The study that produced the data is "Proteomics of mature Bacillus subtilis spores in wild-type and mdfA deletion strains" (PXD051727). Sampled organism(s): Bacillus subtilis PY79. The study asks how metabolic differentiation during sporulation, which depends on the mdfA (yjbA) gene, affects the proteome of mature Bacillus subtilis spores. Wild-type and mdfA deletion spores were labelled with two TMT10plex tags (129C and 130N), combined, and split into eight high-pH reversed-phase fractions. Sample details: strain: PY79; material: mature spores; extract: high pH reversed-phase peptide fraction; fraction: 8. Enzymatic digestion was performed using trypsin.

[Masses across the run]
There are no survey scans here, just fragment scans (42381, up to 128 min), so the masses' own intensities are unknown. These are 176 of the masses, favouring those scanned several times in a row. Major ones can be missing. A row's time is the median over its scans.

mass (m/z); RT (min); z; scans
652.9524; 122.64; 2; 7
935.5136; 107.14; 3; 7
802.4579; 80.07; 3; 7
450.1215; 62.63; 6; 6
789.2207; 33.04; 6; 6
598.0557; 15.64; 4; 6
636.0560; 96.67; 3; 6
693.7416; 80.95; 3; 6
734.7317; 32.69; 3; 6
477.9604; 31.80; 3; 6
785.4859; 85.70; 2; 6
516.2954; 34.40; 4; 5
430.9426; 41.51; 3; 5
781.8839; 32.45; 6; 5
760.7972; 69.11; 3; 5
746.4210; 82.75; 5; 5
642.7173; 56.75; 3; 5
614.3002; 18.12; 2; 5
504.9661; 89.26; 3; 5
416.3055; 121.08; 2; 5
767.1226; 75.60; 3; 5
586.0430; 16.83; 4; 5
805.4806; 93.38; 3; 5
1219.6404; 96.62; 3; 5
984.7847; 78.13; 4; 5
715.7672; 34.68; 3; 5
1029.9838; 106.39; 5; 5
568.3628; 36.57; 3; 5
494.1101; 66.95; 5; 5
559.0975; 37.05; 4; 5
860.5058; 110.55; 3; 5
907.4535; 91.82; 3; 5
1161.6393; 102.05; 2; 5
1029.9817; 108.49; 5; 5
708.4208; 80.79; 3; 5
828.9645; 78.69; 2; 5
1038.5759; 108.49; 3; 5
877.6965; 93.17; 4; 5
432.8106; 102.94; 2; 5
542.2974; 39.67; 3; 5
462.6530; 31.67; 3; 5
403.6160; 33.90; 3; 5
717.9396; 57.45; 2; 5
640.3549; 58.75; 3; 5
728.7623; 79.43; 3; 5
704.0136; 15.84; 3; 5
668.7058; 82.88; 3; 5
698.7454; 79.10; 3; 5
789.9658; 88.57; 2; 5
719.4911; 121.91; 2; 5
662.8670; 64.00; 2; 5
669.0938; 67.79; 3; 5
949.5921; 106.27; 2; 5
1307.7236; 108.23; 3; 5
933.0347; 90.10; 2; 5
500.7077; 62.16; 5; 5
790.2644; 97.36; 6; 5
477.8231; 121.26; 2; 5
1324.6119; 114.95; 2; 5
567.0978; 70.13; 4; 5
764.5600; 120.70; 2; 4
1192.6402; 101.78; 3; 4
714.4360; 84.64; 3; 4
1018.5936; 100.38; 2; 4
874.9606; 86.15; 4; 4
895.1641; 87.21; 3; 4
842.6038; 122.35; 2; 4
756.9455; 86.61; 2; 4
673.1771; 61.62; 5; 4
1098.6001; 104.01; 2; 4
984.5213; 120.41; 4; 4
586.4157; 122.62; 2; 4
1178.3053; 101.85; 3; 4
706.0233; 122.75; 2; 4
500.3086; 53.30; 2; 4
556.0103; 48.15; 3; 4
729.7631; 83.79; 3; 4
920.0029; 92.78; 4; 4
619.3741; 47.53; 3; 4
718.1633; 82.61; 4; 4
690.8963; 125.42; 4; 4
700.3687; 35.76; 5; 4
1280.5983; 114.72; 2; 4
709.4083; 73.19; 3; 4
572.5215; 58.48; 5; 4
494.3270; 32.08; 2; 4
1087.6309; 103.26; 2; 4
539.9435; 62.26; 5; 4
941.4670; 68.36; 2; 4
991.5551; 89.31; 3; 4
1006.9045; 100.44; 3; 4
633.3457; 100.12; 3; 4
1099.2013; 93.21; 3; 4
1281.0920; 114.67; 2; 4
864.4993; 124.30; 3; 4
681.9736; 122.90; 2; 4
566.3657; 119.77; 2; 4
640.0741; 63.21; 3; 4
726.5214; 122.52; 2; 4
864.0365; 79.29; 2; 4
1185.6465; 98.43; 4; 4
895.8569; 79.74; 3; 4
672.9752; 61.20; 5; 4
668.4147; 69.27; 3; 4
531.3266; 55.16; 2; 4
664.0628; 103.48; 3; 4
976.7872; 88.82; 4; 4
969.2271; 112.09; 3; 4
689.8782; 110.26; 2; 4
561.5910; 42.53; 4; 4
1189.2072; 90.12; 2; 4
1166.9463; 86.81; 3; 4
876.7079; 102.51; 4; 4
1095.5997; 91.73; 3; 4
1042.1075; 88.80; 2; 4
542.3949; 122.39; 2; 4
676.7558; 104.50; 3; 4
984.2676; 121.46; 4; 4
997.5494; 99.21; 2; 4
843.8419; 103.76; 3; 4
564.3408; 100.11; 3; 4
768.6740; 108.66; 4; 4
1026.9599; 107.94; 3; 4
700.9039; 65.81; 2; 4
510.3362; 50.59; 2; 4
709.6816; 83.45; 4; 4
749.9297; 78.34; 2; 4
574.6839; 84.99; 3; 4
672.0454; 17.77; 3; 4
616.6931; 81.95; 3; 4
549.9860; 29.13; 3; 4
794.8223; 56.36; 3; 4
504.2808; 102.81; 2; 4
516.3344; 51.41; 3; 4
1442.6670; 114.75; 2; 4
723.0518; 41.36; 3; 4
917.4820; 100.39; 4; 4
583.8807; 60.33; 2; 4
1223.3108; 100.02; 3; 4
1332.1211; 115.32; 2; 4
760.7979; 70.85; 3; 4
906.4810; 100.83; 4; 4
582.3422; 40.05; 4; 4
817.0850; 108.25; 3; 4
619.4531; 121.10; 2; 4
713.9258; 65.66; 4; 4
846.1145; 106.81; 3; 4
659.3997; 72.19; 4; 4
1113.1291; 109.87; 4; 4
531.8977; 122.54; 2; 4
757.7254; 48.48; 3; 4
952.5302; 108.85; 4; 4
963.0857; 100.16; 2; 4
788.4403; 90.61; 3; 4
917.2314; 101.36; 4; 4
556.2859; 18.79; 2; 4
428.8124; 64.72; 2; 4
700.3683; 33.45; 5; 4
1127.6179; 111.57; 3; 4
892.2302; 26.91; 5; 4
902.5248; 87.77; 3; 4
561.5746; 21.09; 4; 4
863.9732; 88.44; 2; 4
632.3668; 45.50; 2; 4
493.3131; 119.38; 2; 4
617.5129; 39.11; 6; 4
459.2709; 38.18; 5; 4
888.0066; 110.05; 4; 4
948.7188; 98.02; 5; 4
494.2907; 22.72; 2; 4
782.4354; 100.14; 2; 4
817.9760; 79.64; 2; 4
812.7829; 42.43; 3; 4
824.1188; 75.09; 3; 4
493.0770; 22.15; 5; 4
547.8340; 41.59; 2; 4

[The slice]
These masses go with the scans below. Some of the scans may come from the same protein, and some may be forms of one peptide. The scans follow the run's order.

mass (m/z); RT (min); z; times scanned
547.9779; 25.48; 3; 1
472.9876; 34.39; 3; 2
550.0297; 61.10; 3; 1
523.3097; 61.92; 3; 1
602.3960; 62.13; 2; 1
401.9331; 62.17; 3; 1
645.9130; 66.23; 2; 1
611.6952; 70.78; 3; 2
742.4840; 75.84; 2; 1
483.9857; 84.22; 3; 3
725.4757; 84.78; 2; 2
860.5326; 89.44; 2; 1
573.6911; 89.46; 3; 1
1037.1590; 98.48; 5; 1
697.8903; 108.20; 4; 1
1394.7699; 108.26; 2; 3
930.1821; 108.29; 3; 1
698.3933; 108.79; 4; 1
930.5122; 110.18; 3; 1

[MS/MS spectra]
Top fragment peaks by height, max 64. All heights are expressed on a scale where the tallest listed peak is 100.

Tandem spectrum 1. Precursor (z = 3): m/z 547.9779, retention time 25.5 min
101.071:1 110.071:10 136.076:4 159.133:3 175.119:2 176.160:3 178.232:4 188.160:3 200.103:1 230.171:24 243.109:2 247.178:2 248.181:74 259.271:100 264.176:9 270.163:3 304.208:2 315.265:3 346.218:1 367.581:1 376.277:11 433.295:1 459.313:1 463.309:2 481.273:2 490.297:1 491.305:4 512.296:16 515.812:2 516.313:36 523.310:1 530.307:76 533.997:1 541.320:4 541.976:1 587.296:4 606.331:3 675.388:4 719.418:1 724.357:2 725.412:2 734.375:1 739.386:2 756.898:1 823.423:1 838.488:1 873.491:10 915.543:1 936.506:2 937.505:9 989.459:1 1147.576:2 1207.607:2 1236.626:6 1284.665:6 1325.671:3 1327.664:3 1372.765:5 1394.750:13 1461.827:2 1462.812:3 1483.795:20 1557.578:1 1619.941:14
Interpretation: no reliable match

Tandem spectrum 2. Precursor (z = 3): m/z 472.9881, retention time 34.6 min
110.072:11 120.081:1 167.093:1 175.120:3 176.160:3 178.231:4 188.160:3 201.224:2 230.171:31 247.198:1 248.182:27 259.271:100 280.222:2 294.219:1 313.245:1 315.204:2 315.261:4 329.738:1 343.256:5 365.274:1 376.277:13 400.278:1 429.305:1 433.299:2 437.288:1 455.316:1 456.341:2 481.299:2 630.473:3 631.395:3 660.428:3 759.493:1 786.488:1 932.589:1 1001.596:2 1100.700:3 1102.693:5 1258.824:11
Interpretation: [TMT6plex]-K[TMT6plex]AVGGLGK[TMT6plex] [90%]
Protein: Dermcidin (DCD, P81605, Homo sapiens), a common contaminant
Ion assignments: 376.277 -> y_1 | 433.299 -> y_2 | 660.428 -> y_5 | 759.493 -> y_6 | 294.219 -> b_1++ | 329.738 -> b_2++ | 630.473 -> a_2 | 230.171 -> whole tag

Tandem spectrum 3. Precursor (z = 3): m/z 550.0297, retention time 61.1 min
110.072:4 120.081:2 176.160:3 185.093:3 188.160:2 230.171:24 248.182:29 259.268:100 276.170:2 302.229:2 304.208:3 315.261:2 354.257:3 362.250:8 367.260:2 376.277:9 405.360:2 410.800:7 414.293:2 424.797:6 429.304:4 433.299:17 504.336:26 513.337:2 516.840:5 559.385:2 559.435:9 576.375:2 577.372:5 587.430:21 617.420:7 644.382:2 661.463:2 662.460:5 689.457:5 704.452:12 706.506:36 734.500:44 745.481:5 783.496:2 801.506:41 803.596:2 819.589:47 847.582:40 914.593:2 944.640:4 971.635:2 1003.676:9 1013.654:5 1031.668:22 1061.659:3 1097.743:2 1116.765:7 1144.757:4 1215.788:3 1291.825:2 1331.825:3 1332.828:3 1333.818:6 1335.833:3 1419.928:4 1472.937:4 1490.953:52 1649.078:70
Interpretation: [TMT6plex]-K[TMT6plex]FLPSIAGK[TMT6plex] [99%]
Protein: Polyamine aminopropyltransferase (speE, P70998)
Ion assignments: 376.277 -> y_1 | 433.299 -> y_2 | 504.336 -> y_3 | 617.420 -> y_4 | 704.452 -> y_5 | 801.506 -> y_6 | 914.593 -> y_7 | 1061.659 -> y_8 | 587.430 -> b_1 | 734.500 -> b_2 | 847.582 -> b_3 | 944.640 -> b_4 | 1031.668 -> b_5 | 1144.757 -> b_6 | 1215.788 -> b_7 | 783.496 -> y_6-H2O | 1013.654 -> b_5-H2O | 559.435 -> a_1 | 706.506 -> a_2 | 819.589 -> a_3 | 1003.676 -> a_5 | 1116.765 -> a_6 | 185.093 -> internal PS | 120.081 -> Imm-F | 230.171 -> whole tag

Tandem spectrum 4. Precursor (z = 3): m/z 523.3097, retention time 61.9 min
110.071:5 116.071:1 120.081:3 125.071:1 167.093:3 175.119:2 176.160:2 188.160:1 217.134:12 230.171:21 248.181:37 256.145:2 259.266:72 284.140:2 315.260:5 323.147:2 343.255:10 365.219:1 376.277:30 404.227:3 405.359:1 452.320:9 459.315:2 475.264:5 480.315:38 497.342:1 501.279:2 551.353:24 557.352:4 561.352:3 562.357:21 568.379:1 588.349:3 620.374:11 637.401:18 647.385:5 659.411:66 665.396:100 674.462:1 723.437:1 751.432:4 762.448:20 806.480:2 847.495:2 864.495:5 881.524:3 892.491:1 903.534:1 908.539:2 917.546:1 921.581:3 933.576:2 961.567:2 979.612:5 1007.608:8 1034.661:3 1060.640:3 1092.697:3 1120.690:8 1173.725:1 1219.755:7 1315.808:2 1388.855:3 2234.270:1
Interpretation: [TMT6plex]-IHANPFPWK[TMT6plex] [99%]
Protein: Uncharacterized membrane protein YvaC (yvaC, O32225)
Ion assignments: 376.277 -> y_1 | 562.357 -> y_2 | 659.411 -> y_3 | 806.480 -> y_4 | 903.534 -> y_5 | 343.255 -> b_1 | 480.315 -> b_2 | 551.353 -> b_3 | 665.396 -> b_4 | 762.448 -> b_5 | 647.385 -> b_4-H2O | 892.491 -> b_6-NH3 | 315.260 -> a_1 | 452.320 -> a_2 | 637.401 -> a_4 | 256.145 -> internal PW-CO | 284.140 -> internal PW | 323.147 -> internal HAN | 110.071 -> Imm-H | 120.081 -> Imm-F | 230.171 -> whole tag

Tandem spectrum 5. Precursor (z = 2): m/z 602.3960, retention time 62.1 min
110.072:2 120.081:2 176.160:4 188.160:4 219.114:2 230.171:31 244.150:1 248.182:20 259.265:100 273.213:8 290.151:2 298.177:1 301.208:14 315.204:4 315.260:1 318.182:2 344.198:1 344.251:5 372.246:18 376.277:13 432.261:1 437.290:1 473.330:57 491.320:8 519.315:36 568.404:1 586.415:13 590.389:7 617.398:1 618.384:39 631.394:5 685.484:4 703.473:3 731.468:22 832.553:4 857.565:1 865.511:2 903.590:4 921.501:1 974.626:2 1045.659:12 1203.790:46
Interpretation: [TMT6plex]-AAFVLPK[TMT6plex] [99%]
Protein: Polyamine aminopropyltransferase (speE, P70998)
Ion assignments: 376.277 -> y_1 | 473.330 -> y_2 | 586.415 -> y_3 | 685.484 -> y_4 | 832.553 -> y_5 | 903.590 -> y_6 | 301.208 -> b_1 | 372.246 -> b_2 | 519.315 -> b_3 | 618.384 -> b_4 | 731.468 -> b_5 | 568.404 -> y_3-H2O | 273.213 -> a_1 | 344.251 -> a_2 | 491.320 -> a_3 | 590.389 -> a_4 | 703.473 -> a_5 | 1203.790 -> precursor | 219.114 -> internal AF | 318.182 -> internal AFV | 120.081 -> Imm-F | 230.171 -> whole tag

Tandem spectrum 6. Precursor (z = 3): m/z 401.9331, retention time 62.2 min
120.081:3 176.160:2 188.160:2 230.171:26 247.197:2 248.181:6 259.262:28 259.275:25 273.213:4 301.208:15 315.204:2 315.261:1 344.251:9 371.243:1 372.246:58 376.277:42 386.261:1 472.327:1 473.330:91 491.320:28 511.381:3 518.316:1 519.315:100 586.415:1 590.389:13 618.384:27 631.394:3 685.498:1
The same neutral mass as scan 5, at another charge and at about the same time. Recurring here: that scan's b_1, b_2, b_3, b_4, y_1, y_2 and y_3.
Interpretation: [TMT6plex]-AAFVLPK[TMT6plex] [99%]
Protein: Polyamine aminopropyltransferase (speE, P70998)
Ion assignments: 376.277 -> y_1 | 473.330 -> y_2 | 586.415 -> y_3 | 301.208 -> b_1 | 372.246 -> b_2 | 519.315 -> b_3 | 618.384 -> b_4 | 273.213 -> a_1 | 344.251 -> a_2 | 491.320 -> a_3 | 590.389 -> a_4 | 120.081 -> Imm-F | 230.171 -> whole tag

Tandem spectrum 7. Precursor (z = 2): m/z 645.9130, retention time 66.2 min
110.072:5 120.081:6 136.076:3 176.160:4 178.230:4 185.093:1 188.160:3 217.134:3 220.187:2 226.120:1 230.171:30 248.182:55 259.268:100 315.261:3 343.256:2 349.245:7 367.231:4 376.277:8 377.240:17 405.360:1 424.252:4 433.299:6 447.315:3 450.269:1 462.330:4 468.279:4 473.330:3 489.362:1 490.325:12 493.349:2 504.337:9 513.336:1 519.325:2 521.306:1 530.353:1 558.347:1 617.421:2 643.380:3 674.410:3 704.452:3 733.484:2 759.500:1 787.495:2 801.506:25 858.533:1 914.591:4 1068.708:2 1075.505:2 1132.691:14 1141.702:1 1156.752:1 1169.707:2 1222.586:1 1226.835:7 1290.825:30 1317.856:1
Compared with scan 3, this peptide measures about 357.26 Da lighter. Shared peaks include scan 3's y_1, y_2, y_3, y_4, y_5, y_6 and y_7. Shifted by that mass: that scan's b_2 to 377.240 (b_1 here), b_3 to 490.325 (b_2 here), b_5 to 674.410 (b_4 here), b_6 to 787.495 (b_5 here), b_7 to 858.533 (b_6 here).
Interpretation: [TMT6plex]-FLPSIAGK[TMT6plex] [99%]
Protein: Polyamine aminopropyltransferase (speE, P70998)
Ion assignments: 376.277 -> y_1 | 433.299 -> y_2 | 504.337 -> y_3 | 617.421 -> y_4 | 704.452 -> y_5 | 801.506 -> y_6 | 914.591 -> y_7 | 377.240 -> b_1 | 490.325 -> b_2 | 674.410 -> b_4 | 787.495 -> b_5 | 858.533 -> b_6 | 349.245 -> a_1 | 462.330 -> a_2 | 759.500 -> a_5 | 1290.825 -> precursor | 120.081 -> Imm-F | 230.171 -> whole tag

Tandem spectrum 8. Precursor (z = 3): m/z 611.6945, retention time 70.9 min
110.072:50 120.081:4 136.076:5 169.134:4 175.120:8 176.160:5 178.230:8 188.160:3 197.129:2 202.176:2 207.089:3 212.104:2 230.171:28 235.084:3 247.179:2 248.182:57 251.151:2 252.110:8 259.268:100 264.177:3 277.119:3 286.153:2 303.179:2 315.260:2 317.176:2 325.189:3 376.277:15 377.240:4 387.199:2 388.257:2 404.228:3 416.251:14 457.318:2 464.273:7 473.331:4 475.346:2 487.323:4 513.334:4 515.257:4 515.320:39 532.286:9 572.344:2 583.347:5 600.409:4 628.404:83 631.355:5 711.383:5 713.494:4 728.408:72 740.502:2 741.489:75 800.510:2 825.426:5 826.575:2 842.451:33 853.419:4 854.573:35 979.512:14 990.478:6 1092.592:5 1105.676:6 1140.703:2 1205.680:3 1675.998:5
Interpretation: [TMT6plex]-WVIIIHNPVQTQR [99%]
Protein: Uncharacterized protein YjdH (yjdH, O31649)
Ion assignments: 175.120 -> y_1 | 303.179 -> y_2 | 404.228 -> y_3 | 532.286 -> y_4 | 631.355 -> y_5 | 728.408 -> y_6 | 842.451 -> y_7 | 979.512 -> y_8 | 1092.592 -> y_9 | 1205.680 -> y_10 | 416.251 -> b_1 | 515.320 -> b_2 | 628.404 -> b_3 | 741.489 -> b_4 | 854.573 -> b_5 | 1105.676 -> b_7 | 286.153 -> y_2-NH3 | 387.199 -> y_3-NH3 | 515.257 -> y_4-NH3 | 711.383 -> y_6-NH3 | 825.426 -> y_7-NH3 | 388.257 -> a_1 | 487.323 -> a_2 | 600.409 -> a_3 | 713.494 -> a_4 | 826.575 -> a_5 | 169.134 -> internal PV-CO | 197.129 -> internal PV | 212.104 -> internal NP | 251.151 -> internal IH | 252.110 -> internal HN | 325.189 -> internal PVQ | 110.072 -> Imm-H | 230.171 -> whole tag

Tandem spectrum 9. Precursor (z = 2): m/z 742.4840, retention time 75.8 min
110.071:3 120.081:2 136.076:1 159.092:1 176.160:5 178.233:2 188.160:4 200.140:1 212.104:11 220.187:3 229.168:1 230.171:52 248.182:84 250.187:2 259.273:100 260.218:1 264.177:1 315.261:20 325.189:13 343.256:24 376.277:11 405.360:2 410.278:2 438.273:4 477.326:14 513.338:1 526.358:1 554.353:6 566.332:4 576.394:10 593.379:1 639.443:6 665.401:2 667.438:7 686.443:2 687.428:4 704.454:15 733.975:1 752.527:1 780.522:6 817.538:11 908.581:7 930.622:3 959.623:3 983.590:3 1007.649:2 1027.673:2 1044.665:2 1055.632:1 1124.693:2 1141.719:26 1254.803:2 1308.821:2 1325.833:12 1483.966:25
Interpretation: [TMT6plex]-LPNIIQVTK[TMT6plex] [99%]
Protein: Probable L-serine dehydratase, beta chain (sdaAB, O34635)
Ion assignments: 376.277 -> y_1 | 477.326 -> y_2 | 576.394 -> y_3 | 704.454 -> y_4 | 817.538 -> y_5 | 930.622 -> y_6 | 1044.665 -> y_7 | 1141.719 -> y_8 | 343.256 -> b_1 | 554.353 -> b_3 | 667.438 -> b_4 | 780.522 -> b_5 | 908.581 -> b_6 | 1007.649 -> b_7 | 686.443 -> y_4-H2O | 687.428 -> y_4-NH3 | 1124.693 -> y_8-NH3 | 315.261 -> a_1 | 526.358 -> a_3 | 639.443 -> a_4 | 752.527 -> a_5 | 733.975 -> precursor-NH3++ | 1483.966 -> precursor | 325.189 -> internal PNI | 438.273 -> internal PNII | 566.332 -> internal PNIIQ | 665.401 -> internal PNIIQV | 230.171 -> whole tag

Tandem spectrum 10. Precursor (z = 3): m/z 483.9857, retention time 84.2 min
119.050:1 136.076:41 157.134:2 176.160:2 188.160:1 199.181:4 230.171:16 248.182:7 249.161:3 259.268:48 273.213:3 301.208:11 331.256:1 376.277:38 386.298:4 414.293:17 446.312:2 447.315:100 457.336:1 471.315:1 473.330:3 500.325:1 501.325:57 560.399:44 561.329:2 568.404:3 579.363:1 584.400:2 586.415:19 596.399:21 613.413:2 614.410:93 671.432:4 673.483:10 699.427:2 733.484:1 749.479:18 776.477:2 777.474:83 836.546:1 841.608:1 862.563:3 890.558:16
Interpretation: [TMT6plex]-AISLYLIAK[TMT6plex] [99%]
Protein: Uncharacterized protein YjdH (yjdH, O31649)
Ion assignments: 376.277 -> y_1 | 447.315 -> y_2 | 560.399 -> y_3 | 673.483 -> y_4 | 836.546 -> y_5 | 301.208 -> b_1 | 414.293 -> b_2 | 501.325 -> b_3 | 614.410 -> b_4 | 777.474 -> b_5 | 890.558 -> b_6 | 596.399 -> b_4-H2O | 273.213 -> a_1 | 386.298 -> a_2 | 473.330 -> a_3 | 586.415 -> a_4 | 749.479 -> a_5 | 862.563 -> a_6 | 136.076 -> Imm-Y | 230.171 -> whole tag

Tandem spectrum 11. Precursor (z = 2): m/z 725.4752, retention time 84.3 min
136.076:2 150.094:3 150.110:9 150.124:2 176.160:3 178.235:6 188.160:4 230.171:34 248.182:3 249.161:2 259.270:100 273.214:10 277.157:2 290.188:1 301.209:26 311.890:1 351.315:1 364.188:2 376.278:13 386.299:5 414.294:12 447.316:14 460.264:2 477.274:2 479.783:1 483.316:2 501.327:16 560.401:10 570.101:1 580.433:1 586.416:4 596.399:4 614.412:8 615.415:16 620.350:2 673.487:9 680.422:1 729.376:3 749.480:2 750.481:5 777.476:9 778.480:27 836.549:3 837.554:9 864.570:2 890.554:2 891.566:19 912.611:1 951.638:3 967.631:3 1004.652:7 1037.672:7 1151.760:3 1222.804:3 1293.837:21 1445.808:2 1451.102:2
Same neutral mass as scan 10, in a different charge state and at about the same time. Recurring here: scan 10's b_4, b_5, b_6, y_1, y_2, y_3, y_4 and y_5.
Interpretation: [TMT6plex]-AISLYLIAK[TMT6plex] [99%]
Protein: Uncharacterized protein YjdH (yjdH, O31649)
Ion assignments: 376.278 -> y_1 | 447.316 -> y_2 | 560.401 -> y_3 | 673.487 -> y_4 | 836.549 -> y_5 | 301.209 -> b_1 | 414.294 -> b_2 | 501.327 -> b_3 | 614.412 -> b_4 | 777.476 -> b_5 | 890.554 -> b_6 | 483.316 -> b_3-H2O | 596.399 -> b_4-H2O | 273.214 -> a_1 | 386.299 -> a_2 | 586.416 -> a_4 | 749.480 -> a_5 | 364.188 -> internal SLY | 477.274 -> internal ISLY | 136.076 -> Imm-Y | 230.171 -> whole tag

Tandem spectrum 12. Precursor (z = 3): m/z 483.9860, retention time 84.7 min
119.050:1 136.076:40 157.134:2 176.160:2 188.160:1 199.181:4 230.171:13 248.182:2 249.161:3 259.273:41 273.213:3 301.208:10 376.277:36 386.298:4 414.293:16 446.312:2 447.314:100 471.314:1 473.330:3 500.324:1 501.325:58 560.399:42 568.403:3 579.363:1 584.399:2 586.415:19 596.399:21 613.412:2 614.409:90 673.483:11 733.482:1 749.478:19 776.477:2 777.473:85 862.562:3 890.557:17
The same neutral mass as scan 11, at another charge and at about the same time. Shared peaks include that scan's b_3, b_4, b_5, b_6, y_1, y_2, y_3 and y_4.
Interpretation: [TMT6plex]-AISLYLIAK[TMT6plex] [99%]
Protein: Uncharacterized protein YjdH (yjdH, O31649)
Ion assignments: 376.277 -> y_1 | 447.314 -> y_2 | 560.399 -> y_3 | 673.483 -> y_4 | 301.208 -> b_1 | 414.293 -> b_2 | 501.325 -> b_3 | 614.409 -> b_4 | 777.473 -> b_5 | 890.557 -> b_6 | 596.399 -> b_4-H2O | 273.213 -> a_1 | 386.298 -> a_2 | 473.330 -> a_3 | 586.415 -> a_4 | 749.478 -> a_5 | 862.562 -> a_6 | 136.076 -> Imm-Y | 230.171 -> whole tag

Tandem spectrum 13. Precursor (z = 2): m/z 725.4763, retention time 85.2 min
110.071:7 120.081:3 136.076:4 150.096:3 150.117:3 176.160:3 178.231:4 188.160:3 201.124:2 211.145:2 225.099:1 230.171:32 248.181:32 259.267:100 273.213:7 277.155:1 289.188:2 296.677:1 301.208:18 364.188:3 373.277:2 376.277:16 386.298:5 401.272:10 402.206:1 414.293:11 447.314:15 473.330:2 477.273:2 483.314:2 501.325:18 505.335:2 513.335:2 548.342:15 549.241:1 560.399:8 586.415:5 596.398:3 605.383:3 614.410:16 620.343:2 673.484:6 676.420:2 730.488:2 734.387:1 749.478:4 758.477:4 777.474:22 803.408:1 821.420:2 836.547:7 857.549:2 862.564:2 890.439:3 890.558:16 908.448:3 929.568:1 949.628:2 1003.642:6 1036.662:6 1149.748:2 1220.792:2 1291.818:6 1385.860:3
Same neutral mass as scan 12, at another charge. The peaks in common include scan 12's b_3, b_4, b_5, b_6, y_1, y_2, y_3 and y_4.
Interpretation: [TMT6plex]-AISLYLIAK[TMT6plex] [99%]
Protein: Uncharacterized protein YjdH (yjdH, O31649)
Ion assignments: 376.277 -> y_1 | 447.314 -> y_2 | 560.399 -> y_3 | 673.484 -> y_4 | 836.547 -> y_5 | 949.628 -> y_6 | 1036.662 -> y_7 | 1149.748 -> y_8 | 301.208 -> b_1 | 414.293 -> b_2 | 501.325 -> b_3 | 614.410 -> b_4 | 777.474 -> b_5 | 890.558 -> b_6 | 1003.642 -> b_7 | 483.314 -> b_3-H2O | 596.398 -> b_4-H2O | 273.213 -> a_1 | 386.298 -> a_2 | 473.330 -> a_3 | 586.415 -> a_4 | 749.478 -> a_5 | 862.564 -> a_6 | 201.124 -> internal IS | 277.155 -> internal LY | 364.188 -> internal SLY | 477.273 -> internal ISLY | 136.076 -> Imm-Y | 230.171 -> whole tag

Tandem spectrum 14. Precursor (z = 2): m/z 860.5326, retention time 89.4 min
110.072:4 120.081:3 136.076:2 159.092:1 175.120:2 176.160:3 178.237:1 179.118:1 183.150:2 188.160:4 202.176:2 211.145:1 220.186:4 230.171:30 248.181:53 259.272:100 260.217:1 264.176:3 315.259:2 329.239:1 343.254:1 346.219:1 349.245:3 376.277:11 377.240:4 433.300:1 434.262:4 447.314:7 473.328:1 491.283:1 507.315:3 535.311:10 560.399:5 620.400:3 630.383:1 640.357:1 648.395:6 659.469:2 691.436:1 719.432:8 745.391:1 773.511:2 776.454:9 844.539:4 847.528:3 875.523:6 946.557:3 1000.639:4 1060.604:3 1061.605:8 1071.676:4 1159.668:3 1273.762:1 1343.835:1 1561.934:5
Interpretation: [TMT6plex]-FGTIAGVANVLAK[TMT6plex] picked at isotope +1 [99%]
Protein: Probable L-serine dehydratase, beta chain (sdaAB, O34635)
Ion assignments: 376.277 -> y_1 | 447.314 -> y_2 | 560.399 -> y_3 | 659.469 -> y_4 | 773.511 -> y_5 | 1000.639 -> y_8 | 1071.676 -> y_9 | 377.240 -> b_1 | 434.262 -> b_2 | 535.311 -> b_3 | 648.395 -> b_4 | 719.432 -> b_5 | 776.454 -> b_6 | 875.523 -> b_7 | 946.557 -> b_8 | 1060.604 -> b_9 | 1159.668 -> b_10 | 630.383 -> b_4-H2O | 349.245 -> a_1 | 507.315 -> a_3 | 620.400 -> a_4 | 691.436 -> a_5 | 847.528 -> a_7 | 120.081 -> Imm-F | 230.171 -> whole tag | 1061.605 -> b_9 isotope

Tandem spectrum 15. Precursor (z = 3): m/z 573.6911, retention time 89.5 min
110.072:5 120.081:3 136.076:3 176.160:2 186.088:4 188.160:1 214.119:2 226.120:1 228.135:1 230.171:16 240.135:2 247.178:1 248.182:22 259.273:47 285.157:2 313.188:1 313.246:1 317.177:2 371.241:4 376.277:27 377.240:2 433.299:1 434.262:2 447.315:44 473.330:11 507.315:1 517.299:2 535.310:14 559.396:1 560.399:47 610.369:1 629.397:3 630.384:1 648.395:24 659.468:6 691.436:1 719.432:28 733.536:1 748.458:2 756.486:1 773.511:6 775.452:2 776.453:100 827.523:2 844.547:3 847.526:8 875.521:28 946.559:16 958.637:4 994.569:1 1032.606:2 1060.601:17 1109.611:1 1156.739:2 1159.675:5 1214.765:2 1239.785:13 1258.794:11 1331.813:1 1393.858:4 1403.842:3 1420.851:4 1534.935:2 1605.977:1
Interpretation: [TMT6plex]-FGTIAGVANVLAK[TMT6plex] [99%]
Protein: Probable L-serine dehydratase, beta chain (sdaAB, O34635)
Ion assignments: 376.277 -> y_1 | 447.315 -> y_2 | 560.399 -> y_3 | 659.468 -> y_4 | 773.511 -> y_5 | 844.547 -> y_6 | 377.240 -> b_1 | 434.262 -> b_2 | 535.310 -> b_3 | 648.395 -> b_4 | 719.432 -> b_5 | 776.453 -> b_6 | 875.521 -> b_7 | 946.559 -> b_8 | 1060.601 -> b_9 | 1159.675 -> b_10 | 756.486 -> y_5-NH3 | 827.523 -> y_6-NH3 | 517.299 -> b_3-H2O | 630.384 -> b_4-H2O | 507.315 -> a_3 | 691.436 -> a_5 | 748.458 -> a_6 | 847.526 -> a_7 | 1032.606 -> a_9 | 186.088 -> internal AN | 214.119 -> internal NV | 228.135 -> internal AGV | 285.157 -> internal VAN | 120.081 -> Imm-F | 230.171 -> whole tag

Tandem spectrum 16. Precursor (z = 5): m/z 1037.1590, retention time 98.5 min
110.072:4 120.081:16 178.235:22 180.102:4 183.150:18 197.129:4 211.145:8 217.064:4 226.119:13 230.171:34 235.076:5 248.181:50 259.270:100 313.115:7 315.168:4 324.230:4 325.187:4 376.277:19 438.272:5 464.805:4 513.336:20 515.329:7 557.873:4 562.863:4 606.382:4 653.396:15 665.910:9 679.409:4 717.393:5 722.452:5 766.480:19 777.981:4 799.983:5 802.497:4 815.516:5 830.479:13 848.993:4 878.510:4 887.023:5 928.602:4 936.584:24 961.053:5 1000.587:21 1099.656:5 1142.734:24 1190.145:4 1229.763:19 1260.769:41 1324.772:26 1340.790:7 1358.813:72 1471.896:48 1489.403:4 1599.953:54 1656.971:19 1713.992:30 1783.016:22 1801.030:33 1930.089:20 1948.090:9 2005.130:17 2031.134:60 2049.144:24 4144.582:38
Interpretation: no confident match

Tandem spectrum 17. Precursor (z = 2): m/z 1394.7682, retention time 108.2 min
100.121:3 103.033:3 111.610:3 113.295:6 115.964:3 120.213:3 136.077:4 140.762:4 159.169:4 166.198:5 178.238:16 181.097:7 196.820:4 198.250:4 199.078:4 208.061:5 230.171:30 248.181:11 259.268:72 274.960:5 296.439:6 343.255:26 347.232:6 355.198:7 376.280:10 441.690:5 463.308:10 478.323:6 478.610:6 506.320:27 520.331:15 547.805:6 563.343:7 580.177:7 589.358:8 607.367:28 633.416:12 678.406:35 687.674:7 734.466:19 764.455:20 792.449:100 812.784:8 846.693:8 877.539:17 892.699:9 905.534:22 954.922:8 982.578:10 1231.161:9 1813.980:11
Interpretation: [TMT6plex]-LYTANIPTYPSGLWTFTIGSK[TMT6plex] [99%]
Protein: Polyamine aminopropyltransferase (speE, P70998)
Ion assignments: 376.280 -> y_1 | 463.308 -> y_2 | 520.331 -> y_3 | 633.416 -> y_4 | 734.466 -> y_5 | 982.578 -> y_7 | 343.255 -> b_1 | 506.320 -> b_2 | 607.367 -> b_3 | 678.406 -> b_4 | 792.449 -> b_5 | 905.534 -> b_6 | 589.358 -> b_3-H2O | 478.323 -> a_2 | 764.455 -> a_5 | 877.539 -> a_6 | 355.198 -> internal PSGL | 136.077 -> Imm-Y | 230.171 -> whole tag

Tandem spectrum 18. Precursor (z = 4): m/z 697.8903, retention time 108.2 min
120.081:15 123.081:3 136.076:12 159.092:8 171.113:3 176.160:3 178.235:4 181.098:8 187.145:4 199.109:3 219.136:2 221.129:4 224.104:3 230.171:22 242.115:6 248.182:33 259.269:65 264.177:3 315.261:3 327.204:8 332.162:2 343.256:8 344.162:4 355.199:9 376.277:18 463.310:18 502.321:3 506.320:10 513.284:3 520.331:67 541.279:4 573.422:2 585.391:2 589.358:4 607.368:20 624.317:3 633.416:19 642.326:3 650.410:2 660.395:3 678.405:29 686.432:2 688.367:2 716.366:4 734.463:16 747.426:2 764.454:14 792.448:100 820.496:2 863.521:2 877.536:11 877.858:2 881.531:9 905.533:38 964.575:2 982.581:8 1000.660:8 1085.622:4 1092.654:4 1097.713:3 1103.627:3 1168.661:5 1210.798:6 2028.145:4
The same neutral mass as scan 17, at another charge and at about the same time. The peaks in common include that scan's b_5, b_6, y_1, y_2, y_3, y_4, y_5 and y_7.
Interpretation: [TMT6plex]-LYTANIPTYPSGLWTFTIGSK[TMT6plex] [99%]
Protein: Polyamine aminopropyltransferase (speE, P70998)
Ion assignments: 376.277 -> y_1 | 463.310 -> y_2 | 520.331 -> y_3 | 633.416 -> y_4 | 734.463 -> y_5 | 881.531 -> y_6 | 982.581 -> y_7 | 1168.661 -> y_8 | 343.256 -> b_1 | 506.320 -> b_2 | 607.368 -> b_3 | 678.405 -> b_4 | 792.448 -> b_5 | 905.533 -> b_6 | 1103.627 -> b_8 | 502.321 -> y_3-H2O | 863.521 -> y_6-H2O | 964.575 -> y_7-H2O | 589.358 -> b_3-H2O | 660.395 -> b_4-H2O | 1085.622 -> b_8-H2O | 315.261 -> a_1 | 650.410 -> a_4 | 764.454 -> a_5 | 877.536 -> a_6 | 171.113 -> internal GL | 181.098 -> internal PT-H2O | 199.109 -> internal PT | 224.104 -> internal PSG-H2O | 242.115 -> internal PSG | 355.199 -> internal PSGL | 541.279 -> internal PSGLW | 642.326 -> internal PSGLWT | 120.081 -> Imm-F | 136.076 -> Imm-Y | 159.092 -> Imm-W | 230.171 -> whole tag

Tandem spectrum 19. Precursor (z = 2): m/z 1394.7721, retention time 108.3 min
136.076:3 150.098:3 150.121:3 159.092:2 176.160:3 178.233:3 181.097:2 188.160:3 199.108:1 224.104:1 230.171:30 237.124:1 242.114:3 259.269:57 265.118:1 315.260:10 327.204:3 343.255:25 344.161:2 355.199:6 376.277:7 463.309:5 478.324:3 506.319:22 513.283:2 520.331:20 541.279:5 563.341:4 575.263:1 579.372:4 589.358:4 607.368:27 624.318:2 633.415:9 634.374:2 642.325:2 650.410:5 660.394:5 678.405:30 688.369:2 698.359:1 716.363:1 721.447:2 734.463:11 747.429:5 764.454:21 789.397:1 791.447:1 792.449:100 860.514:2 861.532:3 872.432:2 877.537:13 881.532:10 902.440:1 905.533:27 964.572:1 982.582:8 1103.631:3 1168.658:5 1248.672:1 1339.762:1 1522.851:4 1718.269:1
The same neutral mass as scan 18, at another charge and at about the same time. The peaks in common include scan 18's y_1, y_2, y_3, y_4, y_5, y_6, y_7 and y_8.
Interpretation: [TMT6plex]-LYTANIPTYPSGLWTFTIGSK[TMT6plex] [99%]
Protein: Polyamine aminopropyltransferase (speE, P70998)
Ion assignments: 376.277 -> y_1 | 463.309 -> y_2 | 520.331 -> y_3 | 633.415 -> y_4 | 734.463 -> y_5 | 881.532 -> y_6 | 982.582 -> y_7 | 1168.658 -> y_8 | 1522.851 -> y_12 | 343.255 -> b_1 | 506.319 -> b_2 | 607.368 -> b_3 | 678.405 -> b_4 | 792.449 -> b_5 | 905.533 -> b_6 | 1103.631 -> b_8 | 964.572 -> y_7-H2O | 589.358 -> b_3-H2O | 660.394 -> b_4-H2O | 315.260 -> a_1 | 478.324 -> a_2 | 579.372 -> a_3 | 650.410 -> a_4 | 764.454 -> a_5 | 877.537 -> a_6 | 181.097 -> internal PT-H2O | 199.108 -> internal PT | 224.104 -> internal PSG-H2O | 237.124 -> internal YT-CO | 242.114 -> internal PSG | 265.118 -> internal YT | 355.199 -> internal PSGL | 541.279 -> internal PSGLW | 642.325 -> internal PSGLWT | 136.076 -> Imm-Y | 159.092 -> Imm-W | 230.171 -> whole tag

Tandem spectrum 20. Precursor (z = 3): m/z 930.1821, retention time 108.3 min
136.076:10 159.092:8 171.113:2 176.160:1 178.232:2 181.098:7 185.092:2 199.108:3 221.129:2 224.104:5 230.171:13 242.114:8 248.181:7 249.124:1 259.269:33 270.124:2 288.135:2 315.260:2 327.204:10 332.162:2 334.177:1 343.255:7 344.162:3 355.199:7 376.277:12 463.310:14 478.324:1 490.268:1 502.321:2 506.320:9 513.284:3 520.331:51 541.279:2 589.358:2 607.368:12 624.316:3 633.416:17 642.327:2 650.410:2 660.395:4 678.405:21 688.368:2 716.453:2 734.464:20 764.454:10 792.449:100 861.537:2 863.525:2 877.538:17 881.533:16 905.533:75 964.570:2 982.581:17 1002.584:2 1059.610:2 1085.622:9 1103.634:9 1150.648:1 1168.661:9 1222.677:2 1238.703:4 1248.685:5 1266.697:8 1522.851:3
Same neutral mass as scan 17, at another charge and at about the same time. The peaks in common include scan 17's b_5, b_6, y_1, y_2, y_3, y_4, y_5 and y_7.
Interpretation: [TMT6plex]-LYTANIPTYPSGLWTFTIGSK[TMT6plex] [99%]
Protein: Polyamine aminopropyltransferase (speE, P70998)
Ion assignments: 376.277 -> y_1 | 463.310 -> y_2 | 520.331 -> y_3 | 633.416 -> y_4 | 734.464 -> y_5 | 881.533 -> y_6 | 982.581 -> y_7 | 1168.661 -> y_8 | 1522.851 -> y_12 | 343.255 -> b_1 | 506.320 -> b_2 | 607.368 -> b_3 | 678.405 -> b_4 | 792.449 -> b_5 | 905.533 -> b_6 | 1002.584 -> b_7 | 1103.634 -> b_8 | 1266.697 -> b_9 | 502.321 -> y_3-H2O | 716.453 -> y_5-H2O | 863.525 -> y_6-H2O | 964.570 -> y_7-H2O | 1150.648 -> y_8-H2O | 589.358 -> b_3-H2O | 660.395 -> b_4-H2O | 1085.622 -> b_8-H2O | 1248.685 -> b_9-H2O | 315.260 -> a_1 | 478.324 -> a_2 | 650.410 -> a_4 | 764.454 -> a_5 | 877.538 -> a_6 | 1238.703 -> a_9 | 171.113 -> internal GL | 181.098 -> internal PT-H2O | 185.092 -> internal PS | 199.108 -> internal PT | 221.129 -> internal TF-CO | 224.104 -> internal PSG-H2O | 242.114 -> internal PSG | 249.124 -> internal TF | 270.124 -> internal WT-H2O | 288.135 -> internal WT | 355.199 -> internal PSGL | 541.279 -> internal PSGLW | 642.327 -> internal PSGLWT | 136.076 -> Imm-Y | 159.092 -> Imm-W | 230.171 -> whole tag

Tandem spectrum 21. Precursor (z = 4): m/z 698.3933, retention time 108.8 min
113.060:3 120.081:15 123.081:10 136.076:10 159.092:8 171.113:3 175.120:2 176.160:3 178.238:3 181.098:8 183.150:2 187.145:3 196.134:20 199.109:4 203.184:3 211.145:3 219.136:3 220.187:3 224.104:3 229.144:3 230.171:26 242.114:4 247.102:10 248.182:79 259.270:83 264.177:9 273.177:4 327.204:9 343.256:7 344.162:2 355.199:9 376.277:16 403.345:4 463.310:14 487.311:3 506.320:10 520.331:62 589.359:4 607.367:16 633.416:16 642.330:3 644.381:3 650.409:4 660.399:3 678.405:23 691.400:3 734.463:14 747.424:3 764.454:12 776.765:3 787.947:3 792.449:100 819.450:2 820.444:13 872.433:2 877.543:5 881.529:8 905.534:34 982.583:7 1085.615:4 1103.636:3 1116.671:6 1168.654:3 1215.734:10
Interpretation: [TMT6plex]-LYTANIPTYPSGLWTFTIGSK[TMT6plex] picked at isotope +2 [99%]
Protein: Polyamine aminopropyltransferase (speE, P70998)
Ion assignments: 376.277 -> y_1 | 463.310 -> y_2 | 520.331 -> y_3 | 633.416 -> y_4 | 734.463 -> y_5 | 881.529 -> y_6 | 982.583 -> y_7 | 1168.654 -> y_8 | 343.256 -> b_1 | 506.320 -> b_2 | 607.367 -> b_3 | 678.405 -> b_4 | 792.449 -> b_5 | 905.534 -> b_6 | 1103.636 -> b_8 | 589.359 -> b_3-H2O | 660.399 -> b_4-H2O | 1085.615 -> b_8-H2O | 650.409 -> a_4 | 764.454 -> a_5 | 877.543 -> a_6 | 171.113 -> internal GL | 181.098 -> internal PT-H2O | 183.150 -> internal IP-CO | 199.109 -> internal PT | 211.145 -> internal IP | 224.104 -> internal PSG-H2O | 242.114 -> internal PSG | 355.199 -> internal PSGL | 642.330 -> internal PSGLWT | 120.081 -> Imm-F | 136.076 -> Imm-Y | 159.092 -> Imm-W | 230.171 -> whole tag

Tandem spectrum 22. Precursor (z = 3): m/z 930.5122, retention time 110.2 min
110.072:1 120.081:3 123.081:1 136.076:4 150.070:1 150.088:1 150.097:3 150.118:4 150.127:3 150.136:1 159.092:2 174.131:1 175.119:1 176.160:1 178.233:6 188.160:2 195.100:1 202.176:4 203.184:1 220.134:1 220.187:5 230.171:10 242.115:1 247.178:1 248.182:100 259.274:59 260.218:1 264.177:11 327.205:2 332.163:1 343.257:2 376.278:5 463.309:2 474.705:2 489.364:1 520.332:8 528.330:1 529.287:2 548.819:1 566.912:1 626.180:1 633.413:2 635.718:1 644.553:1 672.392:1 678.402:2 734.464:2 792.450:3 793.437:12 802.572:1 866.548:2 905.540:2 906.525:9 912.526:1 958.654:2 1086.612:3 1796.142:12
Against scan 18, this peptide measures about 0.98 Da heavier. The peaks in common include that scan's b_1, b_4, y_1, y_2, y_3, y_4 and y_5. Moved by the same mass: scan 18's b_5 to 793.437, b_6 to 906.525.
Interpretation: [TMT6plex]-LYTAN[Deamidated]IPTYPSGLWTFTIGSK[TMT6plex] [90%]
Protein: Polyamine aminopropyltransferase (speE, P70998)
Ion assignments: 376.278 -> y_1 | 463.309 -> y_2 | 520.332 -> y_3 | 633.413 -> y_4 | 734.464 -> y_5 | 343.257 -> b_1 | 678.402 -> b_4 | 793.437 -> b_5 | 906.525 -> b_6 | 1086.612 -> b_8-H2O | 120.081 -> Imm-F | 136.076 -> Imm-Y | 159.092 -> Imm-W | 230.171 -> whole tag

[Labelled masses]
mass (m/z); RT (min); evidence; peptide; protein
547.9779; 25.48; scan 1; unknown; -
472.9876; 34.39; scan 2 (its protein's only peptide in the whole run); [TMT6plex]-K[TMT6plex]AVGGLGK[TMT6plex]; DCD of Homo sapiens, a contaminant (rests on one peptide)
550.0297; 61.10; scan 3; [TMT6plex]-K[TMT6plex]FLPSIAGK[TMT6plex]; speE
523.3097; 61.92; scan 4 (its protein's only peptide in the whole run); [TMT6plex]-IHANPFPWK[TMT6plex]; yvaC (rests on one peptide)
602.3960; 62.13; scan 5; [TMT6plex]-AAFVLPK[TMT6plex]; speE
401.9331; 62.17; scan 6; [TMT6plex]-AAFVLPK[TMT6plex]; speE
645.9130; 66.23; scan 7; [TMT6plex]-FLPSIAGK[TMT6plex]; speE
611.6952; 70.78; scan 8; [TMT6plex]-WVIIIHNPVQTQR; yjdH
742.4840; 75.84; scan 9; [TMT6plex]-LPNIIQVTK[TMT6plex]; sdaAB
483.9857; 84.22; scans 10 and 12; [TMT6plex]-AISLYLIAK[TMT6plex]; yjdH
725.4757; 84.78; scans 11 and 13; [TMT6plex]-AISLYLIAK[TMT6plex]; yjdH
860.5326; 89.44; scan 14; [TMT6plex]-FGTIAGVANVLAK[TMT6plex] picked at isotope +1; sdaAB
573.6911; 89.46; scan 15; [TMT6plex]-FGTIAGVANVLAK[TMT6plex]; sdaAB
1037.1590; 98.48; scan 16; unknown; -
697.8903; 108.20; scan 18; [TMT6plex]-LYTANIPTYPSGLWTFTIGSK[TMT6plex]; speE
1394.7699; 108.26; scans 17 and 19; [TMT6plex]-LYTANIPTYPSGLWTFTIGSK[TMT6plex]; speE
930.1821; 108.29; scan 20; [TMT6plex]-LYTANIPTYPSGLWTFTIGSK[TMT6plex]; speE
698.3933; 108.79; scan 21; [TMT6plex]-LYTANIPTYPSGLWTFTIGSK[TMT6plex] picked at isotope +2; speE
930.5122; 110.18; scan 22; [TMT6plex]-LYTAN[Deamidated]IPTYPSGLWTFTIGSK[TMT6plex]; speE

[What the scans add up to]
- Scans 3, 5, 6, 7, 17, 18, 19, 20, 21 and 22: 4 peptides of Polyamine aminopropyltransferase (speE, P70998). These scans cover residues 118-126, 216-236 and 263-269 of its 276 residues.
- Scans 8, 10, 11, 12 and 13: 2 peptides of Uncharacterized protein YjdH (yjdH, O31649). These scans cover residues 109-130 of its 131 residues.
- Scans 9, 14 and 15: 2 peptides of Probable L-serine dehydratase, beta chain (sdaAB, O34635). These scans cover residues 157-169 and 209-217 of its 220 residues.